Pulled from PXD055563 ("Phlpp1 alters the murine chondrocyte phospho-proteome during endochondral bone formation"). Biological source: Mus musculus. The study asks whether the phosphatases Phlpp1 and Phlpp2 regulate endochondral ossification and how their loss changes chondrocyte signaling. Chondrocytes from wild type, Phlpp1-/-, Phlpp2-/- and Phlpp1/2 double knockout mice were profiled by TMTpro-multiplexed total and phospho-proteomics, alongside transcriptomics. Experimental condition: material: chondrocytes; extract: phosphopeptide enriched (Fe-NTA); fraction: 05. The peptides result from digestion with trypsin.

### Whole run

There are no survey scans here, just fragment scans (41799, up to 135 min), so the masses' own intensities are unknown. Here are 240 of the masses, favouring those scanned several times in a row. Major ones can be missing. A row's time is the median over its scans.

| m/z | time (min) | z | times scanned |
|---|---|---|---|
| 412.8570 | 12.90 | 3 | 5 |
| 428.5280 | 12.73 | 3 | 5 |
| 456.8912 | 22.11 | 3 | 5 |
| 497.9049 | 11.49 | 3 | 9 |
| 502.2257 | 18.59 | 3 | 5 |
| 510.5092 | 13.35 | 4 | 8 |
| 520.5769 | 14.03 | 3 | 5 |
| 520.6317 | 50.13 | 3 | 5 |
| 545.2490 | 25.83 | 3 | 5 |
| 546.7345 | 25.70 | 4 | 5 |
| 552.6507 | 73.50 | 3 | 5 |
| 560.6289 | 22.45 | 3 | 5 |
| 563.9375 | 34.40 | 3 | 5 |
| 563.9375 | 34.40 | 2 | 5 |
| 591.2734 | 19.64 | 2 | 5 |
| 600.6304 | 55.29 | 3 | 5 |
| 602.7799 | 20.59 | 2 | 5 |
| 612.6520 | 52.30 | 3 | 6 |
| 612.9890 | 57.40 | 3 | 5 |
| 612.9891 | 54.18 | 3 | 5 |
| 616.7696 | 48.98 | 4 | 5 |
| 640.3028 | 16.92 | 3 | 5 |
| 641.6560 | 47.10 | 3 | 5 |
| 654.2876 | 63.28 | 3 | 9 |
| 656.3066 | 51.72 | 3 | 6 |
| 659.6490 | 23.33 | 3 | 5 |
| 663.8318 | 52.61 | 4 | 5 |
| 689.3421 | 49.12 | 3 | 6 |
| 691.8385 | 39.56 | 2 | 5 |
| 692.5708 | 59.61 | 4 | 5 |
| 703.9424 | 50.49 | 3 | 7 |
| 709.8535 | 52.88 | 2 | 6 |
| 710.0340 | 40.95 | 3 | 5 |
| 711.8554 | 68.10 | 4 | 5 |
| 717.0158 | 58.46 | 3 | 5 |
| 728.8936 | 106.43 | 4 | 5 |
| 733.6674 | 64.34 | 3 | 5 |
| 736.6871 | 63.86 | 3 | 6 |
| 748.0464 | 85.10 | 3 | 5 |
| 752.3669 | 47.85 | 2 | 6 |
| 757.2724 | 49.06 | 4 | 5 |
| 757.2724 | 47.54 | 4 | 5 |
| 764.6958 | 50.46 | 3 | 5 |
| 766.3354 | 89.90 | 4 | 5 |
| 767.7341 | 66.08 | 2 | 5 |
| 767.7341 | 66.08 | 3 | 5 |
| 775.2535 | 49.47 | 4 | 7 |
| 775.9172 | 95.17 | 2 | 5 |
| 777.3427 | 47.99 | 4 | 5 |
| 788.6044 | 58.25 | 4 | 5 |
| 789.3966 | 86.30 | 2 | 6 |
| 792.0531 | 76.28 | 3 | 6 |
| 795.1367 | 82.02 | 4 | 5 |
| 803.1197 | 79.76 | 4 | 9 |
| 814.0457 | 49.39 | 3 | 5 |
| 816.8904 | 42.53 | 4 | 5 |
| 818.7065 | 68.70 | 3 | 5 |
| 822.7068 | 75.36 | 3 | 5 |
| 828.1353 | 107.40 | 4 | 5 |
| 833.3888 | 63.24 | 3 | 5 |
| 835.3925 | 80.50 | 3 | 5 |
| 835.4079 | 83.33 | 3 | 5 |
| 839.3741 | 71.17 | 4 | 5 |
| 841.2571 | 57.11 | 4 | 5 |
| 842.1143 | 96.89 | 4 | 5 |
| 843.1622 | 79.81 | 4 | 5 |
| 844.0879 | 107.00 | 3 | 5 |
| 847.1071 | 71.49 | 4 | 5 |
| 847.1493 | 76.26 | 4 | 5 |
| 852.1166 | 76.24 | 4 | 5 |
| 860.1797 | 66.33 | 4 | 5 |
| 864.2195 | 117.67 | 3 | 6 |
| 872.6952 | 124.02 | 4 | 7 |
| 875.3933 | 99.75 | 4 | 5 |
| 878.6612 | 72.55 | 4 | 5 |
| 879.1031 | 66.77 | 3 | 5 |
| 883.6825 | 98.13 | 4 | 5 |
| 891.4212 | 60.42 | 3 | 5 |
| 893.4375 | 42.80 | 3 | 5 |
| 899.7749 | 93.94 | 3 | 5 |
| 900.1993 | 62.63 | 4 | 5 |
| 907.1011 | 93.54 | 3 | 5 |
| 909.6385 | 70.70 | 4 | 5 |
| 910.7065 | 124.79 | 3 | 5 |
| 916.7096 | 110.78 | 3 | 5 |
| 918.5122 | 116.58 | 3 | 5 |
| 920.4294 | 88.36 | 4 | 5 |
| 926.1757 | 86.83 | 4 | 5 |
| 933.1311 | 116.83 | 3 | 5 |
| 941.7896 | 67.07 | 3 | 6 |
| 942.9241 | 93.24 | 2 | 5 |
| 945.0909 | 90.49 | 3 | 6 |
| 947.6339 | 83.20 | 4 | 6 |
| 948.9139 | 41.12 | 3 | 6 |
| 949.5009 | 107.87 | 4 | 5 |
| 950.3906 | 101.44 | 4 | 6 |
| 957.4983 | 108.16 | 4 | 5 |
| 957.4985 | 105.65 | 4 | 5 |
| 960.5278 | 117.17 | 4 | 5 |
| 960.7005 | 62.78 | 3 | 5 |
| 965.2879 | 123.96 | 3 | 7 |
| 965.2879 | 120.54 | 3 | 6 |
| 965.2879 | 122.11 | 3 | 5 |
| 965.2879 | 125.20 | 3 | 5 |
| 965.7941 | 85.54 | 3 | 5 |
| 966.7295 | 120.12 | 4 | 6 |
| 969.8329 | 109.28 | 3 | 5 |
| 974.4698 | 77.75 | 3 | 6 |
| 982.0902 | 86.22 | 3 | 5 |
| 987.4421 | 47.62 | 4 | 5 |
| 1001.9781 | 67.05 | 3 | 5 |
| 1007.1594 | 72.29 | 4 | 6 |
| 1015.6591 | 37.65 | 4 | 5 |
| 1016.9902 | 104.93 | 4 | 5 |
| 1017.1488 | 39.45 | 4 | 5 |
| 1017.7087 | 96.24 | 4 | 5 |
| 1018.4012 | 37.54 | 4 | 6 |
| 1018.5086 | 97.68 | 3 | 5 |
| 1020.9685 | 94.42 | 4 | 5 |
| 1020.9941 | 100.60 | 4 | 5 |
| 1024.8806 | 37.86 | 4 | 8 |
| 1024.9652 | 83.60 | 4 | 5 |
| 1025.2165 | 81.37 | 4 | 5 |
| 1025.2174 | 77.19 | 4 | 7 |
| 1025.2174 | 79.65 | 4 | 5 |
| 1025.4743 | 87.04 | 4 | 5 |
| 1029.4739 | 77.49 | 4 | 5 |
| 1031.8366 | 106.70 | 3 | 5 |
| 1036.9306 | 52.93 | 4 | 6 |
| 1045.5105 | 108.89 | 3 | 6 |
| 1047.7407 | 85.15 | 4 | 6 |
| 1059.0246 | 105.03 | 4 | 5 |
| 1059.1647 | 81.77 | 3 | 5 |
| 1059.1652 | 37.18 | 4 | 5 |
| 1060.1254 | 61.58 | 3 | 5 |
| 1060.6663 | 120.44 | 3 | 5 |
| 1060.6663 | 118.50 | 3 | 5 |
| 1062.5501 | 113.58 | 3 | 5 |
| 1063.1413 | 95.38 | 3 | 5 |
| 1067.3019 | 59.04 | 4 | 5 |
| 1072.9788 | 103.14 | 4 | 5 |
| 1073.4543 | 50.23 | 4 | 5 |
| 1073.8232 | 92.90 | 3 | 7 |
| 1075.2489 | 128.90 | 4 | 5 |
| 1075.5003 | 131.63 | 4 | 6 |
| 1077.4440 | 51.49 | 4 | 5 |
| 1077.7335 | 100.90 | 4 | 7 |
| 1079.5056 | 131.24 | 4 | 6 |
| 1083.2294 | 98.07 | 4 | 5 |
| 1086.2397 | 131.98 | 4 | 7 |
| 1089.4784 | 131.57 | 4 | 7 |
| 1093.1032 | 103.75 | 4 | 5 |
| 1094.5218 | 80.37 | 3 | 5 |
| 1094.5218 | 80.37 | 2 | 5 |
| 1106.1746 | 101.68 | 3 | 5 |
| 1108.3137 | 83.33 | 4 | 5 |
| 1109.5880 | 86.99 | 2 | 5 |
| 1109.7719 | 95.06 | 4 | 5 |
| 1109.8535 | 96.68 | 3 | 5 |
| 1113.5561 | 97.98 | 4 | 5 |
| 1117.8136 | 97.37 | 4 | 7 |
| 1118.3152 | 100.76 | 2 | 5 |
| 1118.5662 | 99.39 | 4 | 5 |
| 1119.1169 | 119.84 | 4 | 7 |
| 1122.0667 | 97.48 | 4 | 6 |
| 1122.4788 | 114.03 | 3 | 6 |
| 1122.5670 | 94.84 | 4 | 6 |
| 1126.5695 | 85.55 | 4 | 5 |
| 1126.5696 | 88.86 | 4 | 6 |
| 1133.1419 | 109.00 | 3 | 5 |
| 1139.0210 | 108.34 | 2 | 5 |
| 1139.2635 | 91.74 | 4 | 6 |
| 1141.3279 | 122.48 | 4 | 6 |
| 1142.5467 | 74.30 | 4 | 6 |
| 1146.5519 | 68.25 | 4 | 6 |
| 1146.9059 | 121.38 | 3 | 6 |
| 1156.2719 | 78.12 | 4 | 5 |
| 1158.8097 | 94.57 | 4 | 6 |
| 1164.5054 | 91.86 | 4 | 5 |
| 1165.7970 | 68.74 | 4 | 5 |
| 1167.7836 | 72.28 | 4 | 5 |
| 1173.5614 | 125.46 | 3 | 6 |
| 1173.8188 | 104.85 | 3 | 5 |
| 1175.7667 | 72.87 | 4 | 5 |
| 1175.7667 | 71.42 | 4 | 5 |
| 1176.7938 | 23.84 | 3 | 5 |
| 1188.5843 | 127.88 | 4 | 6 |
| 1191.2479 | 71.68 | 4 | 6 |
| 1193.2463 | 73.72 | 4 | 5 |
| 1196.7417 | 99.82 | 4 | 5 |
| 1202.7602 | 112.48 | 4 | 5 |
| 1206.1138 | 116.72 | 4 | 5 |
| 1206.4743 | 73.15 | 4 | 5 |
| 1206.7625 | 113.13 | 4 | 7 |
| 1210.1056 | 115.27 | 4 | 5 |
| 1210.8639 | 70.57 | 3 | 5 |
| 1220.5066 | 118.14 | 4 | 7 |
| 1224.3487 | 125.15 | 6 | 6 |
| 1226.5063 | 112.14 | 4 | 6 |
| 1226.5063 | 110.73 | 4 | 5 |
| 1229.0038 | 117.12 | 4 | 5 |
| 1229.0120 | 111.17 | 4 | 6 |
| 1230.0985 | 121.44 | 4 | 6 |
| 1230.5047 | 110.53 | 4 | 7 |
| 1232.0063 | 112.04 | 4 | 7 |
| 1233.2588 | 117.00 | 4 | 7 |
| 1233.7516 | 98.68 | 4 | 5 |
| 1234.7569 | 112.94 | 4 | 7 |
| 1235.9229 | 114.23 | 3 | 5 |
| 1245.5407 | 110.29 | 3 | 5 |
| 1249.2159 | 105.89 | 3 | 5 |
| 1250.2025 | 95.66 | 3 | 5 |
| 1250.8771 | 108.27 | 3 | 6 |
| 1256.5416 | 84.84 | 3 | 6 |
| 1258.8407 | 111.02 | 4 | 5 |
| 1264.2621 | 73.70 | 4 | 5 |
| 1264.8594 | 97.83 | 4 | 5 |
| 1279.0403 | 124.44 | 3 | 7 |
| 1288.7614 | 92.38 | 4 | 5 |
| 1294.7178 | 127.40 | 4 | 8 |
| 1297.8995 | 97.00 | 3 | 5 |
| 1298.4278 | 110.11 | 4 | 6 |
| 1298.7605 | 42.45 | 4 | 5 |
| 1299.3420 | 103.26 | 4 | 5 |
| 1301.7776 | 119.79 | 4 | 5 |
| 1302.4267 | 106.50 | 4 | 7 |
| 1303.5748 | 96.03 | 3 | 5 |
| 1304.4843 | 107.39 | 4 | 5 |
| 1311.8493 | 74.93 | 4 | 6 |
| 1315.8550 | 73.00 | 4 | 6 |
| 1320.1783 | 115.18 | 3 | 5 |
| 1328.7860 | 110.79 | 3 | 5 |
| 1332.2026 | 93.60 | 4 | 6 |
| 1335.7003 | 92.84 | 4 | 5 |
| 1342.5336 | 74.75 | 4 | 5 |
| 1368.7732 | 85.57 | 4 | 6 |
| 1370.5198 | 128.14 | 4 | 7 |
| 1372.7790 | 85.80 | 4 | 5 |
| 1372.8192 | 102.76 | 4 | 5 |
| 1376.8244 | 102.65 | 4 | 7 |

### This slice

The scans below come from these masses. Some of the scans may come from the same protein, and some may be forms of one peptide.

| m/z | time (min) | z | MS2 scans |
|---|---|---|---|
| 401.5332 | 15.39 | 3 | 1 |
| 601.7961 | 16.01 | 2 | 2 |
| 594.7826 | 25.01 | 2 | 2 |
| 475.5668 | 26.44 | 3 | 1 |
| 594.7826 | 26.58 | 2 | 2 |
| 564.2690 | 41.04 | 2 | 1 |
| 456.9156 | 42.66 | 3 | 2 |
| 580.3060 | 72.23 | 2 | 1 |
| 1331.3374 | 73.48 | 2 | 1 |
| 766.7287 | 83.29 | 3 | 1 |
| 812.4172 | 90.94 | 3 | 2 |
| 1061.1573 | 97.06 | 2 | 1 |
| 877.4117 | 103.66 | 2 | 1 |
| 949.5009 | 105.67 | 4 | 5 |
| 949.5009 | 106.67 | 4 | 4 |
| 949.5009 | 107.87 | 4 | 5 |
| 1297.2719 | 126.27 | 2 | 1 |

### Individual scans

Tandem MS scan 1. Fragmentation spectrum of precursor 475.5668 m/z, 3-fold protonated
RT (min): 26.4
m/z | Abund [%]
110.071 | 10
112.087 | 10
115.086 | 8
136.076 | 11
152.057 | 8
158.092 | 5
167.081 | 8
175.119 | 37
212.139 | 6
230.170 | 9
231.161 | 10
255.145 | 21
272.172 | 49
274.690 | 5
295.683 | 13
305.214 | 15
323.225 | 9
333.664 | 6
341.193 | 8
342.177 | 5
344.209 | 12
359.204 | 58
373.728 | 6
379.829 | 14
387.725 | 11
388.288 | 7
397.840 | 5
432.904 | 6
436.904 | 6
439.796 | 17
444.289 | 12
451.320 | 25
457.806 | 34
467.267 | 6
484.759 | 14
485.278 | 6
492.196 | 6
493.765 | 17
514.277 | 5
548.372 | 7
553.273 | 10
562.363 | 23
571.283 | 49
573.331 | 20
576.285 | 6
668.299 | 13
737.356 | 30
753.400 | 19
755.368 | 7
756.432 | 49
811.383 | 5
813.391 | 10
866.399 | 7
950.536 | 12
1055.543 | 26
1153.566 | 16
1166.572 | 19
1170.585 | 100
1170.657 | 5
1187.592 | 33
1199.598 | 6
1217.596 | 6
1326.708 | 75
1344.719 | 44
Best candidate: (+304.21)-REPS(+79.97)PDSPR
Confidence: 99%
Protein: Centrosomal protein kizuna (Kiz, Q3UXL4)
Ion assignments:
  112.087 immonium R-NH3
  158.092 y1-NH3
  175.119 y1
  231.161 b1++
  255.145 y2-NH3
  272.172 y2
  295.683 b2++
  305.214 tag ion
  341.193 y3-H2O
  342.177 y3-NH3
  344.209 b3++
  359.204 y3
  484.759 b6-H3PO4++
  553.273 y5-H2O
  562.363 a2
  571.283 y5
  573.331 b2-NH3
  737.356 y7-H3PO4
  756.432 b4-H3PO4
  866.399 y8-H3PO4
  1055.543 b7-H3PO4

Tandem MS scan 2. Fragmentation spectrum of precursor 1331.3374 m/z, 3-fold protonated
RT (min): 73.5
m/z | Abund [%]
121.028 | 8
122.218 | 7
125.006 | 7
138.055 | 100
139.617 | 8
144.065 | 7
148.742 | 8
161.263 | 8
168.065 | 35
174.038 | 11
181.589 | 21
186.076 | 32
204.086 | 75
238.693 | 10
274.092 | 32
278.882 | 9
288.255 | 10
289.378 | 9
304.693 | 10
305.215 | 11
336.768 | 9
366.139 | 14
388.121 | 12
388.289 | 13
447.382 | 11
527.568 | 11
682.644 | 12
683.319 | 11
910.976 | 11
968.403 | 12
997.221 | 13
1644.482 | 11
Best candidate: no peptide assigned

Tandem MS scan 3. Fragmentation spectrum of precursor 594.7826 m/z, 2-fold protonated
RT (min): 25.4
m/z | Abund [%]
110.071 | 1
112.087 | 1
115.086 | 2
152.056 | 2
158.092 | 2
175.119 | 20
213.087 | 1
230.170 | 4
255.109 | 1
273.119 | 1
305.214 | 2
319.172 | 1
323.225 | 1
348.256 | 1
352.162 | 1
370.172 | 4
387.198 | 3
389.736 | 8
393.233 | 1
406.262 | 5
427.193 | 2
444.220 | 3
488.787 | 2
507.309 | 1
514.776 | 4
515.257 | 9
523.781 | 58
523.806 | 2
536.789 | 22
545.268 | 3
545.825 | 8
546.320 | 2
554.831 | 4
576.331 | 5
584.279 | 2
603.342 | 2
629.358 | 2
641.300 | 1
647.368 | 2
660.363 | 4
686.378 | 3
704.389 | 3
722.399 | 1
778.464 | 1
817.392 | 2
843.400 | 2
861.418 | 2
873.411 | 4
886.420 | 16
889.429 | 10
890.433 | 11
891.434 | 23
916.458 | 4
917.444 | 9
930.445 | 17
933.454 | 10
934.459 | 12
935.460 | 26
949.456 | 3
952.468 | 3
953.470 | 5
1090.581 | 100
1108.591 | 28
Best candidate: (+304.21)-TTS(+79.97)AGPDR
Confidence: 90%
Protein: E3 ubiquitin-protein ligase Topors (Topors, Q80Z37)
Ion assignments:
  112.087 immonium R-NH3
  158.092 y1-NH3
  175.119 y1
  273.119 y2-NH3
  305.214 tag ion
  370.172 y3-NH3
  387.198 y3
  406.262 b1
  427.193 y4-NH3
  444.220 y4
  507.309 b2
  515.257 y5
  576.331 b3-H3PO4
  584.279 y6-H3PO4
  647.368 b4-H3PO4
  704.389 b5-H3PO4

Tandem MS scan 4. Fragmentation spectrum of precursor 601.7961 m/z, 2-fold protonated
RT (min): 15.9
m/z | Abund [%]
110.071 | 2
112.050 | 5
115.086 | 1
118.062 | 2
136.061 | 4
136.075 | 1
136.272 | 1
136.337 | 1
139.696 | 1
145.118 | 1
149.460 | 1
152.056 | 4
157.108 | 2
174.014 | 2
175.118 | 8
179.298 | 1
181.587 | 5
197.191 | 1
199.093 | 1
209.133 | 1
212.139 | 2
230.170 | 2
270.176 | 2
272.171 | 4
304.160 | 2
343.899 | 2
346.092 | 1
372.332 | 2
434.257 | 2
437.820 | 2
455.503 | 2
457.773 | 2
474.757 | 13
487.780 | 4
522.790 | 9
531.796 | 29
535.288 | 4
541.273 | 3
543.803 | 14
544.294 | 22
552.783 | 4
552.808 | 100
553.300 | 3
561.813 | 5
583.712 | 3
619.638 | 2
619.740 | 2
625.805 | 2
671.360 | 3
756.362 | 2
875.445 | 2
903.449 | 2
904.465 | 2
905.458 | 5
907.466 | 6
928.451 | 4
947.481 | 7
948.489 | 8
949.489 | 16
Best candidate: (+304.21)-ESSS(+79.97)RPR
Confidence: 35%
Competing matches: (+304.21)-ES(+79.97)SSRPR, 30%; (+304.21)-ESS(+79.97)SRPR, 20%
Positional isomers that this scan does not fully resolve.
Protein: E3 ubiquitin-protein ligase Topors (Topors, Q80Z37)
Ion assignments (first sequence):
  157.108 y1-H2O
  175.118 y1
  272.171 y2
  434.257 b1
  552.808 precursor-H3PO4++
  671.360 y6-H3PO4

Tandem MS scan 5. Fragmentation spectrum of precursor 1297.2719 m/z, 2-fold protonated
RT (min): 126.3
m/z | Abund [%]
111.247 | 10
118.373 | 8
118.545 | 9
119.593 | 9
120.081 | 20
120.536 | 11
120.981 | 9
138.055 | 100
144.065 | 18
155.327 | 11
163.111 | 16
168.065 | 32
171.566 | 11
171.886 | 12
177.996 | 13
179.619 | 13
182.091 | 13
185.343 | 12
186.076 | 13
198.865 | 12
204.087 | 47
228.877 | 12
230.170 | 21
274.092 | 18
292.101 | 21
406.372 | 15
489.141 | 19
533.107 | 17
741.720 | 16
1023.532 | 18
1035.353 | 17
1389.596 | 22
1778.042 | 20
Best candidate: unknown

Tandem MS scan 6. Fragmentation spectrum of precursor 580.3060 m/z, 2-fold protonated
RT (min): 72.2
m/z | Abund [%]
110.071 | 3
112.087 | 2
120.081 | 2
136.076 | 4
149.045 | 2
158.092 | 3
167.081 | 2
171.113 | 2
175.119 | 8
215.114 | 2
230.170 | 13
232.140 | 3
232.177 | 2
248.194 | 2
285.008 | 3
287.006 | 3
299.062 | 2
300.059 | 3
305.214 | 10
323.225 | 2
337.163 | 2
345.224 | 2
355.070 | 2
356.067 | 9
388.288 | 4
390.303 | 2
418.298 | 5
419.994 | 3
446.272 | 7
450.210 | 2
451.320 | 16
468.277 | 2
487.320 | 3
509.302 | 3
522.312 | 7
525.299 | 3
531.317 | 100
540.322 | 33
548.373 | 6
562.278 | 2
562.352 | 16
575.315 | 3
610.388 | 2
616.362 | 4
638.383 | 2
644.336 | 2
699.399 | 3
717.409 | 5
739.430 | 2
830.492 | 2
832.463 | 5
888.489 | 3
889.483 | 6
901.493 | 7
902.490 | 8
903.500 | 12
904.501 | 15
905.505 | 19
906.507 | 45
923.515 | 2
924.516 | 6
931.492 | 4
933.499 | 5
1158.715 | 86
Best candidate: (+304.21)-LS(+79.97)ETLGR
Confidence: 99%
Protein: LIM and senescent cell antigen-like-containing domain protein 1 (Lims1, Q99JW4)
Ion assignments:
  112.087 immonium R-NH3
  158.092 y1-NH3
  175.119 y1
  215.114 y2-NH3
  232.140 y2
  305.214 tag ion
  345.224 y3
  390.303 a1
  418.298 b1
  446.272 y4
  487.320 b2-H3PO4
  531.317 precursor-H3PO4++
  575.315 y5
  616.362 b3-H3PO4
  644.336 y6-H3PO4
  717.409 b4-H3PO4
  830.492 b5-H3PO4

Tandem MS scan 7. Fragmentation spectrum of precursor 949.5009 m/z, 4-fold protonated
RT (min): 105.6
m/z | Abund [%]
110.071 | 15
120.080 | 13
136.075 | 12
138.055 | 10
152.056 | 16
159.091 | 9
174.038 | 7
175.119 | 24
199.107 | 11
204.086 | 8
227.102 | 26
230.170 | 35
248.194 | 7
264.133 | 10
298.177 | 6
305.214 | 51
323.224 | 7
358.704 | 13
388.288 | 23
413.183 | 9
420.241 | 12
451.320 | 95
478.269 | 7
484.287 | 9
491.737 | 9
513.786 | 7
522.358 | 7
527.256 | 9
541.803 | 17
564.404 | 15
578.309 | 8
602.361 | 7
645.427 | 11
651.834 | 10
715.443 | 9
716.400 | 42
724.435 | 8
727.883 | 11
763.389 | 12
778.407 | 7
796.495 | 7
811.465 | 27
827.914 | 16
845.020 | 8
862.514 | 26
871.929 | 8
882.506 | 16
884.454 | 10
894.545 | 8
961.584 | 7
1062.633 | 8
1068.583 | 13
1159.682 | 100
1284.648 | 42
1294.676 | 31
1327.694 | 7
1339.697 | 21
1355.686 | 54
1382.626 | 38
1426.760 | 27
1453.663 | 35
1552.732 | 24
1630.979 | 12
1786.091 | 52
Best candidate: (+304.21)-DK(+304.21)DDQEWESTS(+79.97)PPK(+304.21)PTVFISGVIAR
Confidence: 80%
Competing matches: (+304.21)-DK(+304.21)DDQEWES(+79.97)TSPPK(+304.21)PTVFISGVIAR, 15%; (+304.21)-DK(+304.21)DDQEWEST(+79.97)SPPK(+304.21)PTVFISGVIAR, 5%
Positional isomers that this scan does not fully resolve.
Protein: Death-associated protein 1 (Dap, Q91XC8)
Ion assignments (first sequence):
  120.080 immonium F
  159.091 immonium W
  175.119 y1
  298.177 internal PTV
  305.214 tag ion
  420.241 b1
  484.287 b3++
  541.803 b4++
  602.361 y6
  715.443 y7
  763.389 b7++
  796.495 y12++
  827.914 b8++
  845.020 y13++
  862.514 y8
  961.584 y9
  1062.633 y10
  1159.682 y11
  1284.648 y20-NH3++
  1339.697 b6
  1786.091 y14

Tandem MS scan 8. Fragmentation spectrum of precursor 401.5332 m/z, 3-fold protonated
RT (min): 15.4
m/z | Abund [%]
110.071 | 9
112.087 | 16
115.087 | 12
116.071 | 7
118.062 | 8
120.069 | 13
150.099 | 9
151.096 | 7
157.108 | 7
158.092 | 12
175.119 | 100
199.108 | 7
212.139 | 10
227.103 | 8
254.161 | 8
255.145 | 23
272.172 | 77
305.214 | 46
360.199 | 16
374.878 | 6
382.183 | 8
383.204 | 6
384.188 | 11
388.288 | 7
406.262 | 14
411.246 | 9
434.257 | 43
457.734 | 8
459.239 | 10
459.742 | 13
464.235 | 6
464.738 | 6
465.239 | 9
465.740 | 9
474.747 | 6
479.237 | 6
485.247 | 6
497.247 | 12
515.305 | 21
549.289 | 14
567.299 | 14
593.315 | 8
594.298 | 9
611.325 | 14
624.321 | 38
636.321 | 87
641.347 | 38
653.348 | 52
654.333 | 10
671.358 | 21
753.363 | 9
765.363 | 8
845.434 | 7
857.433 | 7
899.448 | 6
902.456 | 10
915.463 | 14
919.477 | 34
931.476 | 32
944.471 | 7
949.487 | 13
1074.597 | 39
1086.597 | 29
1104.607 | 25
Best candidate: (+304.21)-ESS(+79.97)SRPR
Confidence: 50%
Competing matches: (+304.21)-ES(+79.97)SSRPR, 45%
Positional isomers that this scan does not fully resolve.
Protein: E3 ubiquitin-protein ligase Topors (Topors, Q80Z37)
Ion assignments (first sequence):
  112.087 immonium R-NH3
  157.108 y1-H2O
  158.092 y1-NH3
  175.119 y1
  254.161 y2-H2O
  255.145 y2-NH3
  272.172 y2
  305.214 tag ion
  406.262 a1
  411.246 y3-NH3
  434.257 b1
  515.305 y4
  671.358 y6-H3PO4

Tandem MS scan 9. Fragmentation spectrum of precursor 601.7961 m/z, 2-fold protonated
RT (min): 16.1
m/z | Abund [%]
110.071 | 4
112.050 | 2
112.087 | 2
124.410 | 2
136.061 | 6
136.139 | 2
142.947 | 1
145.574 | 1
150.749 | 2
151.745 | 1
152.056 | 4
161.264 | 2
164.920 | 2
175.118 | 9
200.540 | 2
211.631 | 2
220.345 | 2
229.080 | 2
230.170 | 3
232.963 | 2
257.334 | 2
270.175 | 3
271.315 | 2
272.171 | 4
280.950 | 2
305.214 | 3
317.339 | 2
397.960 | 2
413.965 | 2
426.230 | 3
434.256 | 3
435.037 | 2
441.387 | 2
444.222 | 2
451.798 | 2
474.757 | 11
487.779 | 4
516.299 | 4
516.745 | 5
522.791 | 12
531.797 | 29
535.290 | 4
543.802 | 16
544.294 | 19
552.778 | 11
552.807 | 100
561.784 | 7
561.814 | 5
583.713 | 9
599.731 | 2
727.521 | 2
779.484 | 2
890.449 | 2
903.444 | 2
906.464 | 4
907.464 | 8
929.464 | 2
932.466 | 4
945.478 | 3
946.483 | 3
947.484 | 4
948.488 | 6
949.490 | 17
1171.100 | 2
Best candidate: (+304.21)-ESSS(+79.97)RPR
Confidence: 30%
Competing matches: (+304.21)-ES(+79.97)SSRPR, 30%; (+304.21)-ESS(+79.97)SRPR, 20%
Positional isomers that this scan does not fully resolve.
Protein: E3 ubiquitin-protein ligase Topors (Topors, Q80Z37)
Ion assignments (first sequence):
  112.087 immonium R-NH3
  175.118 y1
  272.171 y2
  305.214 tag ion
  434.256 b1
  552.807 precursor-H3PO4++

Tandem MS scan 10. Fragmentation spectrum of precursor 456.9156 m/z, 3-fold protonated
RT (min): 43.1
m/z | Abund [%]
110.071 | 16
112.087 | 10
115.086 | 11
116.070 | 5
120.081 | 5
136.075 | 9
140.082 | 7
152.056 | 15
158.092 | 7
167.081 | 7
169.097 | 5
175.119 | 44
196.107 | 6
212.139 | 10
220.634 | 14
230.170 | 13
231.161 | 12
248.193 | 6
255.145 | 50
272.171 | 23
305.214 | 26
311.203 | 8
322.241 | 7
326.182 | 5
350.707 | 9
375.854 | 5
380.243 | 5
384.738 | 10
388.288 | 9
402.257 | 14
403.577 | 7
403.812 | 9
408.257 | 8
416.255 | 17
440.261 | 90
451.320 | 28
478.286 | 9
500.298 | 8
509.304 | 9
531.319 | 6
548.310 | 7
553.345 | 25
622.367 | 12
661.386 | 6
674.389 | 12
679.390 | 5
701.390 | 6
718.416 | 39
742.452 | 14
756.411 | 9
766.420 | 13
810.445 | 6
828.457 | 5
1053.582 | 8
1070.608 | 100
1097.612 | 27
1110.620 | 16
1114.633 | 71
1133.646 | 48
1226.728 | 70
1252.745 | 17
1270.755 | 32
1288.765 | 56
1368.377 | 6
Best candidate: (+304.21)-RSTS(+79.97)LPAPR
Confidence: 95%
Protein: E3 ubiquitin-protein ligase Topors (Topors, Q80Z37)
Ion assignments:
  112.087 immonium R-NH3
  158.092 y1-NH3
  175.119 y1
  220.634 y4++
  231.161 b1++
  255.145 y2-NH3
  272.171 y2
  305.214 tag ion
  326.182 y3-NH3
  416.255 b5-H3PO4++
  440.261 y4
  500.298 b7-H3PO4++
  531.319 b2-NH3
  553.345 y5
  622.367 y6-H3PO4
  718.416 b4-H3PO4
  810.445 y8-H3PO4

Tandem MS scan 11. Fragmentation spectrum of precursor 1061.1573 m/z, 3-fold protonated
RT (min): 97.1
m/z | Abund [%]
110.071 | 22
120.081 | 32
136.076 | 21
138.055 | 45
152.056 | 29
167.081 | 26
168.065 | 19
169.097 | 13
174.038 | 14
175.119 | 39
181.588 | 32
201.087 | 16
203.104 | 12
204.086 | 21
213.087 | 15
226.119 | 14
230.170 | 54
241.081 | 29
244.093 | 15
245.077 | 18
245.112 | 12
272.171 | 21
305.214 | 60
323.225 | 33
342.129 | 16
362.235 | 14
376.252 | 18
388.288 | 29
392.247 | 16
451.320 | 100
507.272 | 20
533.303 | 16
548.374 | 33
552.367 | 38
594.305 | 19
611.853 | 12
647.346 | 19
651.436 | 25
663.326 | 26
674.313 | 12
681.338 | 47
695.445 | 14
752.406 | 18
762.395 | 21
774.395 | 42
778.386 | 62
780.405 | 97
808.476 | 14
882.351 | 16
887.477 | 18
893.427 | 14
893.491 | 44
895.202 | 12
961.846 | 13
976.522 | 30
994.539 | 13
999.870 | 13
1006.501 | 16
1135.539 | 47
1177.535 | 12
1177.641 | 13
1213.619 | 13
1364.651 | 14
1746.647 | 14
Best candidate: (+304.21)-SDSSVITIS(+79.97)PDEAETQELDMNASTVR selected as M+2
Confidence: 98%
Protein: E3 ubiquitin-protein ligase Topors (Topors, Q80Z37)
Ion assignments:
  175.119 y1
  305.214 tag ion
  342.129 internal PDE
  392.247 b1
  507.272 b2
  533.303 y5
  594.305 b3
  647.346 y6
  663.326 b4-H2O
  674.313 y12-NH3++
  681.338 b4
  752.406 a5
  762.395 b5-H2O
  778.386 y7
  780.405 b5
  893.491 b6
  976.522 b7-H2O
  994.539 b7
  1006.501 y9
  1135.539 y10
  1364.651 y12

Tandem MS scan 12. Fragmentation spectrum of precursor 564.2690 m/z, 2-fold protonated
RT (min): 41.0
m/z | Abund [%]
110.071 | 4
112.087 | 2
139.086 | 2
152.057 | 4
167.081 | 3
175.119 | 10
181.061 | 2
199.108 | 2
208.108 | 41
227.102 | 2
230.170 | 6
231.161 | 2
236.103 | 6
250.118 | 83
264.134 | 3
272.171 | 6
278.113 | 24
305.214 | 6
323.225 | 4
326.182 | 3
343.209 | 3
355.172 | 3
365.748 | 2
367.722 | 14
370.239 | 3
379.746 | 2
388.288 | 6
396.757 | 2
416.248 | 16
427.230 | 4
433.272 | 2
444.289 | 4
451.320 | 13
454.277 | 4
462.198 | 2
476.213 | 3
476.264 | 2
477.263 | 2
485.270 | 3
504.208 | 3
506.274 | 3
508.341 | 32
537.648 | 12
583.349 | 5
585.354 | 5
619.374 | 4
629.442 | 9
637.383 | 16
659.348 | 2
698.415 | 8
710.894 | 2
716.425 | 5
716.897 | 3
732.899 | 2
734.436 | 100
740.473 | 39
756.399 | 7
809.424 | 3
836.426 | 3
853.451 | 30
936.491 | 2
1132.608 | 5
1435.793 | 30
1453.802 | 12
Best candidate: (+42.01)-SS(+79.97)PPEGK(+304.21)
Confidence: 85%
Competing matches: (+42.01)-S(+79.97)SPPEGK(+304.21), 10%
Positional isomers that this scan does not fully resolve.
Protein: Death-associated protein 1 (Dap, Q91XC8)
Ion assignments (first sequence):
  305.214 tag ion
  367.722 y4++
  416.248 y5++
  451.320 y1
  508.341 y2
  619.374 y3-H2O
  637.383 y3
  716.425 y4-H2O
  734.436 y4

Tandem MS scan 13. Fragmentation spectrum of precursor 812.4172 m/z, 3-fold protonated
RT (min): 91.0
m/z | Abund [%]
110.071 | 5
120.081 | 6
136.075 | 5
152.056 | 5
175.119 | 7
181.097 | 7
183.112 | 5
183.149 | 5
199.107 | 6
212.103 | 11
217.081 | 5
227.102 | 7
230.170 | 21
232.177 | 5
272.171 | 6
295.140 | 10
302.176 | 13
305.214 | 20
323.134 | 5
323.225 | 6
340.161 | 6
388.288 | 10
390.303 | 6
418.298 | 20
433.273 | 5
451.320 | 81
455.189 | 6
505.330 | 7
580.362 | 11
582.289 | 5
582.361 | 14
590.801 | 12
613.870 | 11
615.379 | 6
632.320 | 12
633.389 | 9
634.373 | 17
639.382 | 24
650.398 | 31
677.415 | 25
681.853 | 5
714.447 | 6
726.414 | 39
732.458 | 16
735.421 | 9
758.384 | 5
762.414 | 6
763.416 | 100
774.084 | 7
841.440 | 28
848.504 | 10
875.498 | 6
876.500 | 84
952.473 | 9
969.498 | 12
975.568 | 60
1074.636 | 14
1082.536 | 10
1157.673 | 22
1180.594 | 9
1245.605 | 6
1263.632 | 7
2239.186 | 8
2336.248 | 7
Best candidate: (+304.21)-LSEEIVVT(+79.97)PNQDSGMK(+304.21)
Confidence: 99%
Protein: Zinc finger CCCH domain-containing protein 14 (Zc3h14, Q8BJ05)
Ion assignments:
  212.103 internal PN
  217.081 internal SE
  305.214 tag ion
  340.161 internal PNQ
  390.303 a1
  418.298 b1
  451.320 y1
  455.189 internal PNQD
  505.330 b2
  582.289 y8-NH3++
  582.361 y2
  590.801 y8++
  632.320 y9-H3PO4++
  634.373 b3
  639.382 y3
  681.853 y10-H3PO4++
  726.414 y4
  735.421 a4
  763.416 b4
  841.440 y5
  848.504 a5
  876.500 b5
  952.473 y6-NH3
  969.498 y6
  975.568 b6
  1074.636 b7
  1157.673 b8-H3PO4
  1180.594 y8
  1263.632 y9-H3PO4

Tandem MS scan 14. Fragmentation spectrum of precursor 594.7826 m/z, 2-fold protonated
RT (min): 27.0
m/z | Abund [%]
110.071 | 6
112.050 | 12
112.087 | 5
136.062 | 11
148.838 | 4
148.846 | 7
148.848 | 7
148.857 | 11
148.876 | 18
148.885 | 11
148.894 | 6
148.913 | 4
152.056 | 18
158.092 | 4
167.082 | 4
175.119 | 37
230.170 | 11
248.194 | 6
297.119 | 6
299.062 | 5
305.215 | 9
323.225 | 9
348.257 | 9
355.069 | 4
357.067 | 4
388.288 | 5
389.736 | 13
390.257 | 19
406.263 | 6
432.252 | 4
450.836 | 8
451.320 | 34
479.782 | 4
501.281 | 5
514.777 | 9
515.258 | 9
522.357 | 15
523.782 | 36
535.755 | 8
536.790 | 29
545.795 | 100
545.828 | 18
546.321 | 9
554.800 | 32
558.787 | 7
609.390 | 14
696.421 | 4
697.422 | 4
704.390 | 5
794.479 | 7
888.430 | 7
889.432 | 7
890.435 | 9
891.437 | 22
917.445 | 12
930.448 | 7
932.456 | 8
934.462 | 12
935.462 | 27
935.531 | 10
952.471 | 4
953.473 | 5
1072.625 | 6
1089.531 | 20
Same precursor as scan 3, but 2 min later. Recurring here: scan 3's b1, y1 and y5.
Best candidate: (+304.21)-TTS(+79.97)AGPDR
Confidence: 60%
Competing matches: (+304.21)-TT(+79.97)SAGPDR, 35%
Positional isomers that this scan does not fully resolve.
Protein: E3 ubiquitin-protein ligase Topors (Topors, Q80Z37)
Ion assignments (first sequence):
  112.087 immonium R-NH3
  158.092 y1-NH3
  175.119 y1
  305.215 tag ion
  406.263 b1
  515.258 y5
  545.795 precursor-H3PO4++
  704.390 b5-H3PO4

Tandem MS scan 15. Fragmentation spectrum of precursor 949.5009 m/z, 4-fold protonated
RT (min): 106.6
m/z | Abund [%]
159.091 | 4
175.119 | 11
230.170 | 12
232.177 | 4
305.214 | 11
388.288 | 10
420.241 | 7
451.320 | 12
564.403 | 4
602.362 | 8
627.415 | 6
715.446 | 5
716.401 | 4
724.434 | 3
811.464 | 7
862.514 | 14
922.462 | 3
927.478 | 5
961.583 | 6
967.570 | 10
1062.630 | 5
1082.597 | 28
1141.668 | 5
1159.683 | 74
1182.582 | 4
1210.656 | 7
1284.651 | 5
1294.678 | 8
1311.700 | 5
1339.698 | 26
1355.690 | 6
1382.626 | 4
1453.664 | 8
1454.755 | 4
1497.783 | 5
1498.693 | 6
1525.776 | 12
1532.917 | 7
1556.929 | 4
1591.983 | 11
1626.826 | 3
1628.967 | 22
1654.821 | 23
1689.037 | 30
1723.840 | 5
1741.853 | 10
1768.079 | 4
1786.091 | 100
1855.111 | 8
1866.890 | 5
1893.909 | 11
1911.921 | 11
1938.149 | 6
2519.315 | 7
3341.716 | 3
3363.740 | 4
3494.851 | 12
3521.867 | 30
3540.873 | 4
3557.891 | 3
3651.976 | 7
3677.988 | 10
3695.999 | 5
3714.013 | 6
Best candidate: (+304.21)-DK(+304.21)DDQEWESTS(+79.97)PPK(+304.21)PTVFISGVIAR
Confidence: 98%
Protein: Death-associated protein 1 (Dap, Q91XC8)
Ion assignments:
  159.091 immonium W
  175.119 y1
  305.214 tag ion
  420.241 b1
  602.362 y6
  627.415 internal PPK(+304.21)
  715.446 y7
  862.514 y8
  961.583 y9
  967.570 b3
  1062.630 y10
  1082.597 b4
  1141.668 y11-H2O
  1159.683 y11
  1210.656 b5
  1284.651 y20-NH3++
  1311.700 a6
  1339.698 b6
  1497.783 a7
  1525.776 b7
  1591.983 y12
  1626.826 a8
  1654.821 b8
  1689.037 y13
  1723.840 b9-H2O
  1741.853 b9
  1768.079 y14-H2O
  1786.091 y14
  1855.111 y15-H3PO4
  1911.921 b11-H3PO4

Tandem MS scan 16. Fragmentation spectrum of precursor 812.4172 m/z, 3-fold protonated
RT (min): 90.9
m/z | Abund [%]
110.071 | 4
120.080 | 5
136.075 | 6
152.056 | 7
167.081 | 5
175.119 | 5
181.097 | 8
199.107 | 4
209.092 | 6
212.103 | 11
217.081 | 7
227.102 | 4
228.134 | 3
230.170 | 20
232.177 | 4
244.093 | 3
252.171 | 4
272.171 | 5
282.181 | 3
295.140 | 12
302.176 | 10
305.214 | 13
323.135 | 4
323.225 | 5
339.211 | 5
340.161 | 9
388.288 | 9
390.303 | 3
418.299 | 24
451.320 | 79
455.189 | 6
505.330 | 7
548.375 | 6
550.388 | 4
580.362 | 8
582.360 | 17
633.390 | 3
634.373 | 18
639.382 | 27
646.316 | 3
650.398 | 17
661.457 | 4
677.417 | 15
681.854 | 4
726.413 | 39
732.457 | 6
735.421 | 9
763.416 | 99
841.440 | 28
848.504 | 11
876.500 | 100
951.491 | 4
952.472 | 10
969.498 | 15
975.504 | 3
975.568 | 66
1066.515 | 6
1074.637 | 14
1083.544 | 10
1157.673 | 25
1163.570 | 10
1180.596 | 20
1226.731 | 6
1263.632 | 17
Same precursor as scan 13 and at about the same time. The peaks in common include that scan's b7, y1, y2, y3, y4, y5, y6 and y8.
Best candidate: (+304.21)-LSEEIVVT(+79.97)PNQDSGMK(+304.21)
Confidence: 99%
Protein: Zinc finger CCCH domain-containing protein 14 (Zc3h14, Q8BJ05)
Ion assignments:
  212.103 internal PN
  217.081 internal SE
  244.093 internal QD
  305.214 tag ion
  340.161 internal PNQ
  390.303 a1
  418.299 b1
  451.320 y1
  455.189 internal PNQD
  505.330 b2
  582.360 y2
  634.373 b3
  639.382 y3
  681.854 y10-H3PO4++
  726.413 y4
  735.421 a4
  763.416 b4
  841.440 y5
  848.504 a5
  876.500 b5
  951.491 y6-H2O
  952.472 y6-NH3
  969.498 y6
  975.568 b6
  1066.515 y7-NH3
  1074.637 b7
  1083.544 y7
  1157.673 b8-H3PO4
  1163.570 y8-NH3
  1180.596 y8
  1263.632 y9-H3PO4

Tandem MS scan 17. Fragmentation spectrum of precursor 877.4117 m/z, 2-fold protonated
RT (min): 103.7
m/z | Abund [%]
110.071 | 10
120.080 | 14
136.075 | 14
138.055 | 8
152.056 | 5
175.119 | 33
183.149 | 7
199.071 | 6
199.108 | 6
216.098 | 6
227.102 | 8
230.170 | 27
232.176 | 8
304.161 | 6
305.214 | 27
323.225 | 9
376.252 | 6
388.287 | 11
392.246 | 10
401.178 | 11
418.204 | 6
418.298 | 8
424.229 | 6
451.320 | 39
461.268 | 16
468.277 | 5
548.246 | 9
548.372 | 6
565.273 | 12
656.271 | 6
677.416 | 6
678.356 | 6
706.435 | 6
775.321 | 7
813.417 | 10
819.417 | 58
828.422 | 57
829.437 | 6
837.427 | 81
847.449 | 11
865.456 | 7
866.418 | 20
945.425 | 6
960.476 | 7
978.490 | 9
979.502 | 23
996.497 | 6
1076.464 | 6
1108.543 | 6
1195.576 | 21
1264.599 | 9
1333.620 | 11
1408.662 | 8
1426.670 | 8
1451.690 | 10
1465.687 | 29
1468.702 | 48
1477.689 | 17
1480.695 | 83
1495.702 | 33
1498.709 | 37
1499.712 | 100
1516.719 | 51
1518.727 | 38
Best candidate: (+304.21)-SS(+79.97)SELGMIFNER
Confidence: 98%
Protein: Polypeptide N-acetylgalactosaminyltransferase 11 (Galnt11, Q921L8)
Ion assignments:
  120.080 immonium F
  175.119 y1
  304.161 y2
  305.214 tag ion
  392.246 b1
  401.178 y3-NH3
  418.204 y3
  461.268 b2-H3PO4
  548.246 y4-NH3
  565.273 y4
  678.356 y5
  775.321 b4
  828.422 precursor-H3PO4++
  847.449 b6-H3PO4
  866.418 y7
  945.425 b6
  978.490 b7-H3PO4
  979.502 y8
  1076.464 b7
  1108.543 y9
  1195.576 y10
  1264.599 y11-H3PO4

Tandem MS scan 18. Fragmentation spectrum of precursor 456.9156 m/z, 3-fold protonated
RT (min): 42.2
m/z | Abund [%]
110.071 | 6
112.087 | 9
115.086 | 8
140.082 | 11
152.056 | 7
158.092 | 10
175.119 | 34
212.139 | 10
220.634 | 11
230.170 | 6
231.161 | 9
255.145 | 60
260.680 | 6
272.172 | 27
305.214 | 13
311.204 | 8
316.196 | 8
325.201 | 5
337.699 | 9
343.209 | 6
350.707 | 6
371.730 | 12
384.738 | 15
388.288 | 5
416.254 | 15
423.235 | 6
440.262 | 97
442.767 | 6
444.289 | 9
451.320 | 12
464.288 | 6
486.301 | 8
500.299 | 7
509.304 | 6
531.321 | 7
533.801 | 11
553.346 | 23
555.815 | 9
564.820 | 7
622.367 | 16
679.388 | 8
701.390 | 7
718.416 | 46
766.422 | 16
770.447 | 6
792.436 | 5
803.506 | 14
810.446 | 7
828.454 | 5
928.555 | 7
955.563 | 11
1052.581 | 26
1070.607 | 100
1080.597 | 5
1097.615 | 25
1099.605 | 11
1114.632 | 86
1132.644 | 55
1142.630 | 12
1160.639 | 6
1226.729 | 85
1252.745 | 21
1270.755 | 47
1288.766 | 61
The same precursor as scan 10. The peaks in common include scan 10's b1++, y1, y2, y4, y4++ and y5.
Best candidate: (+304.21)-RSTS(+79.97)LPAPR
Confidence: 90%
Competing matches: (+304.21)-RST(+79.97)SLPAPR, 5%
Positional isomers that this scan does not fully resolve.
Protein: E3 ubiquitin-protein ligase Topors (Topors, Q80Z37)
Ion assignments (first sequence):
  112.087 immonium R-NH3
  158.092 y1-NH3
  175.119 y1
  220.634 y4++
  231.161 b1++
  255.145 y2-NH3
  272.172 y2
  305.214 tag ion
  316.196 b3-H2O++
  325.201 b3++
  343.209 y3
  416.254 b5-H3PO4++
  423.235 y4-NH3
  440.262 y4
  500.299 b7-H3PO4++
  531.321 b2-NH3
  553.346 y5
  622.367 y6-H3PO4
  718.416 b4-H3PO4
  810.446 y8-H3PO4
  928.555 b6-H3PO4

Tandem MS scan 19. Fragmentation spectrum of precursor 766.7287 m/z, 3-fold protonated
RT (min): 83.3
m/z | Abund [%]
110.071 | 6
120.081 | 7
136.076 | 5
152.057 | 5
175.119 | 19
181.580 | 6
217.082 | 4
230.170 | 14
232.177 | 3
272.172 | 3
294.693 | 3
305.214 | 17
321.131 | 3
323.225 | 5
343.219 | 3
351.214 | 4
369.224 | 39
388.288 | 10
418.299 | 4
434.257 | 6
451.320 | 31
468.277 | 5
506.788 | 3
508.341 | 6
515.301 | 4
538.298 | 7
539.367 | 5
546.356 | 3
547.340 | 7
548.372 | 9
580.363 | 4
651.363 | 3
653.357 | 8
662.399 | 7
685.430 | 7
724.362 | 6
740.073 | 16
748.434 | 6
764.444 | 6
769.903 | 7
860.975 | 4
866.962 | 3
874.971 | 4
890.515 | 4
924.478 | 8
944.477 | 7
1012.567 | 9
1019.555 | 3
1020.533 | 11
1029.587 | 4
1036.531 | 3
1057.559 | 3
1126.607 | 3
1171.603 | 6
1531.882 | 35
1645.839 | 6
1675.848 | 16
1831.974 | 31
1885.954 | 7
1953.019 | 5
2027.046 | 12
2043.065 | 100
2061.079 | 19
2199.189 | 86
Best candidate: (+304.21)-YGQFSGLNPGGRPIT(+79.97)PPR
Confidence: 99%
Protein: Serine/threonine-protein phosphatase PP1-alpha catalytic subunit (Ppp1ca, P62137)
Ion assignments:
  120.081 immonium F
  136.076 immonium Y
  175.119 y1
  272.172 y2
  305.214 tag ion
  351.214 y3-H2O
  369.224 y3
  468.277 b1
  515.301 y10-H3PO4++
  653.357 b3
  662.399 y6-H3PO4
  769.903 b12++
  866.962 y17-H3PO4++
  874.971 b14++
  944.477 b6
  1029.587 y10-H3PO4
  1057.559 b7
  1171.603 b8
  1831.974 b15-H3PO4

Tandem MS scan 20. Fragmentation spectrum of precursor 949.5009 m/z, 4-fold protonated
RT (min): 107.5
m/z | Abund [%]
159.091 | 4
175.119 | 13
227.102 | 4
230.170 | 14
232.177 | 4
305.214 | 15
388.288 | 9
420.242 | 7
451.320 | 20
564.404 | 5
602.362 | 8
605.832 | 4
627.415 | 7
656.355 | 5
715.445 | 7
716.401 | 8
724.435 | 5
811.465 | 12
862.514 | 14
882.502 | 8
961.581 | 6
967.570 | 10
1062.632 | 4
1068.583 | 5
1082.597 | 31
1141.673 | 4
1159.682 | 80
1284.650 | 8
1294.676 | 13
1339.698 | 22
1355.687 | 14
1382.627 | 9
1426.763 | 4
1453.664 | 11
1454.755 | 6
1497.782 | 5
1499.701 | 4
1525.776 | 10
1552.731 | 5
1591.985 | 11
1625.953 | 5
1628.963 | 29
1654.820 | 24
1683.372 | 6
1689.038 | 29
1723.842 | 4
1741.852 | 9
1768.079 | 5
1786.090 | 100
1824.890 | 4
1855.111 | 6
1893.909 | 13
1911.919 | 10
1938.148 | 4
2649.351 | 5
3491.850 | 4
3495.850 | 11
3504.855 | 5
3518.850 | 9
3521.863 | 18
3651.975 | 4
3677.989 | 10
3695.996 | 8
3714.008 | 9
Same precursor as scan 15. Shared peaks include scan 15's y7, y8, y9, y10, y11, y12, y13 and y14.
Best candidate: (+304.21)-DK(+304.21)DDQEWESTS(+79.97)PPK(+304.21)PTVFISGVIAR
Confidence: 95%
Protein: Death-associated protein 1 (Dap, Q91XC8)
Ion assignments:
  159.091 immonium W
  175.119 y1
  305.214 tag ion
  420.242 b1
  602.362 y6
  605.832 b5++
  627.415 internal PPK(+304.21)
  715.445 y7
  862.514 y8
  961.581 y9
  967.570 b3
  1062.632 y10
  1082.597 b4
  1141.673 y11-H2O
  1159.682 y11
  1284.650 y20-NH3++
  1339.698 b6
  1497.782 a7
  1525.776 b7
  1591.985 y12
  1654.820 b8
  1689.038 y13
  1723.842 b9-H2O
  1741.852 b9
  1768.079 y14-H2O
  1786.090 y14
  1824.890 b10-H2O
  1855.111 y15-H3PO4
  1911.919 b11-H3PO4

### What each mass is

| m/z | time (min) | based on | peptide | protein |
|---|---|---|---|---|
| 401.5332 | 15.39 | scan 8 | (+304.21)-ESS(+79.97)SRPR (site uncertain) | Topors |
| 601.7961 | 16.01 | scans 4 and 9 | (+304.21)-ESSS(+79.97)RPR (site uncertain) | Topors |
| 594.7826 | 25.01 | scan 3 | (+304.21)-TTS(+79.97)AGPDR | Topors |
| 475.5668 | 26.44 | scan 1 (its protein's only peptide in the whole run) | (+304.21)-REPS(+79.97)PDSPR | Kiz (rests on one peptide) |
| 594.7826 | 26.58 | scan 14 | (+304.21)-TTS(+79.97)AGPDR (site uncertain) | Topors |
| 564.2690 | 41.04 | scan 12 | (+42.01)-SS(+79.97)PPEGK(+304.21) (site uncertain) | Dap |
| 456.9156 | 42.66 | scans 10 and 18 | (+304.21)-RSTS(+79.97)LPAPR | Topors |
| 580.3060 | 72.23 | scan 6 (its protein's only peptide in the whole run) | (+304.21)-LS(+79.97)ETLGR | Lims1 (rests on one peptide) |
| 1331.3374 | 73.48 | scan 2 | no label | - |
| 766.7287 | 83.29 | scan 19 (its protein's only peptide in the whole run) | (+304.21)-YGQFSGLNPGGRPIT(+79.97)PPR | Ppp1ca (rests on one peptide) |
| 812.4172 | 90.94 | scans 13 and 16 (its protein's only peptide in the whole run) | (+304.21)-LSEEIVVT(+79.97)PNQDSGMK(+304.21) | Zc3h14 (rests on one peptide) |
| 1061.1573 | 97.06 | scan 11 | (+304.21)-SDSSVITIS(+79.97)PDEAETQELDMNASTVR selected as M+2 | Topors |
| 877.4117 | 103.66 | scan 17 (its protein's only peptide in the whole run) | (+304.21)-SS(+79.97)SELGMIFNER | Galnt11 (rests on one peptide) |
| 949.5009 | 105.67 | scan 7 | (+304.21)-DK(+304.21)DDQEWESTS(+79.97)PPK(+304.21)PTVFISGVIAR (site uncertain) | Dap |
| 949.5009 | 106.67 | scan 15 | (+304.21)-DK(+304.21)DDQEWESTS(+79.97)PPK(+304.21)PTVFISGVIAR | Dap |
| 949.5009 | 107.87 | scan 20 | (+304.21)-DK(+304.21)DDQEWESTS(+79.97)PPK(+304.21)PTVFISGVIAR | Dap |
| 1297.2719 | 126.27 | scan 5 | no label | - |

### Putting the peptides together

- Scans 3, 4, 8, 9, 10, 11, 14 and 18: 4 peptides of E3 ubiquitin-protein ligase Topors (Topors, Q80Z37). These scans cover residues 388-413, 565-573, 632-638 and 778-785 of its 1033 residues.
- Scans 7, 12, 15 and 20: 2 peptides of Death-associated protein 1 (Dap, Q91XC8). These scans cover residues 2-8 and 41-65 of its 102 residues.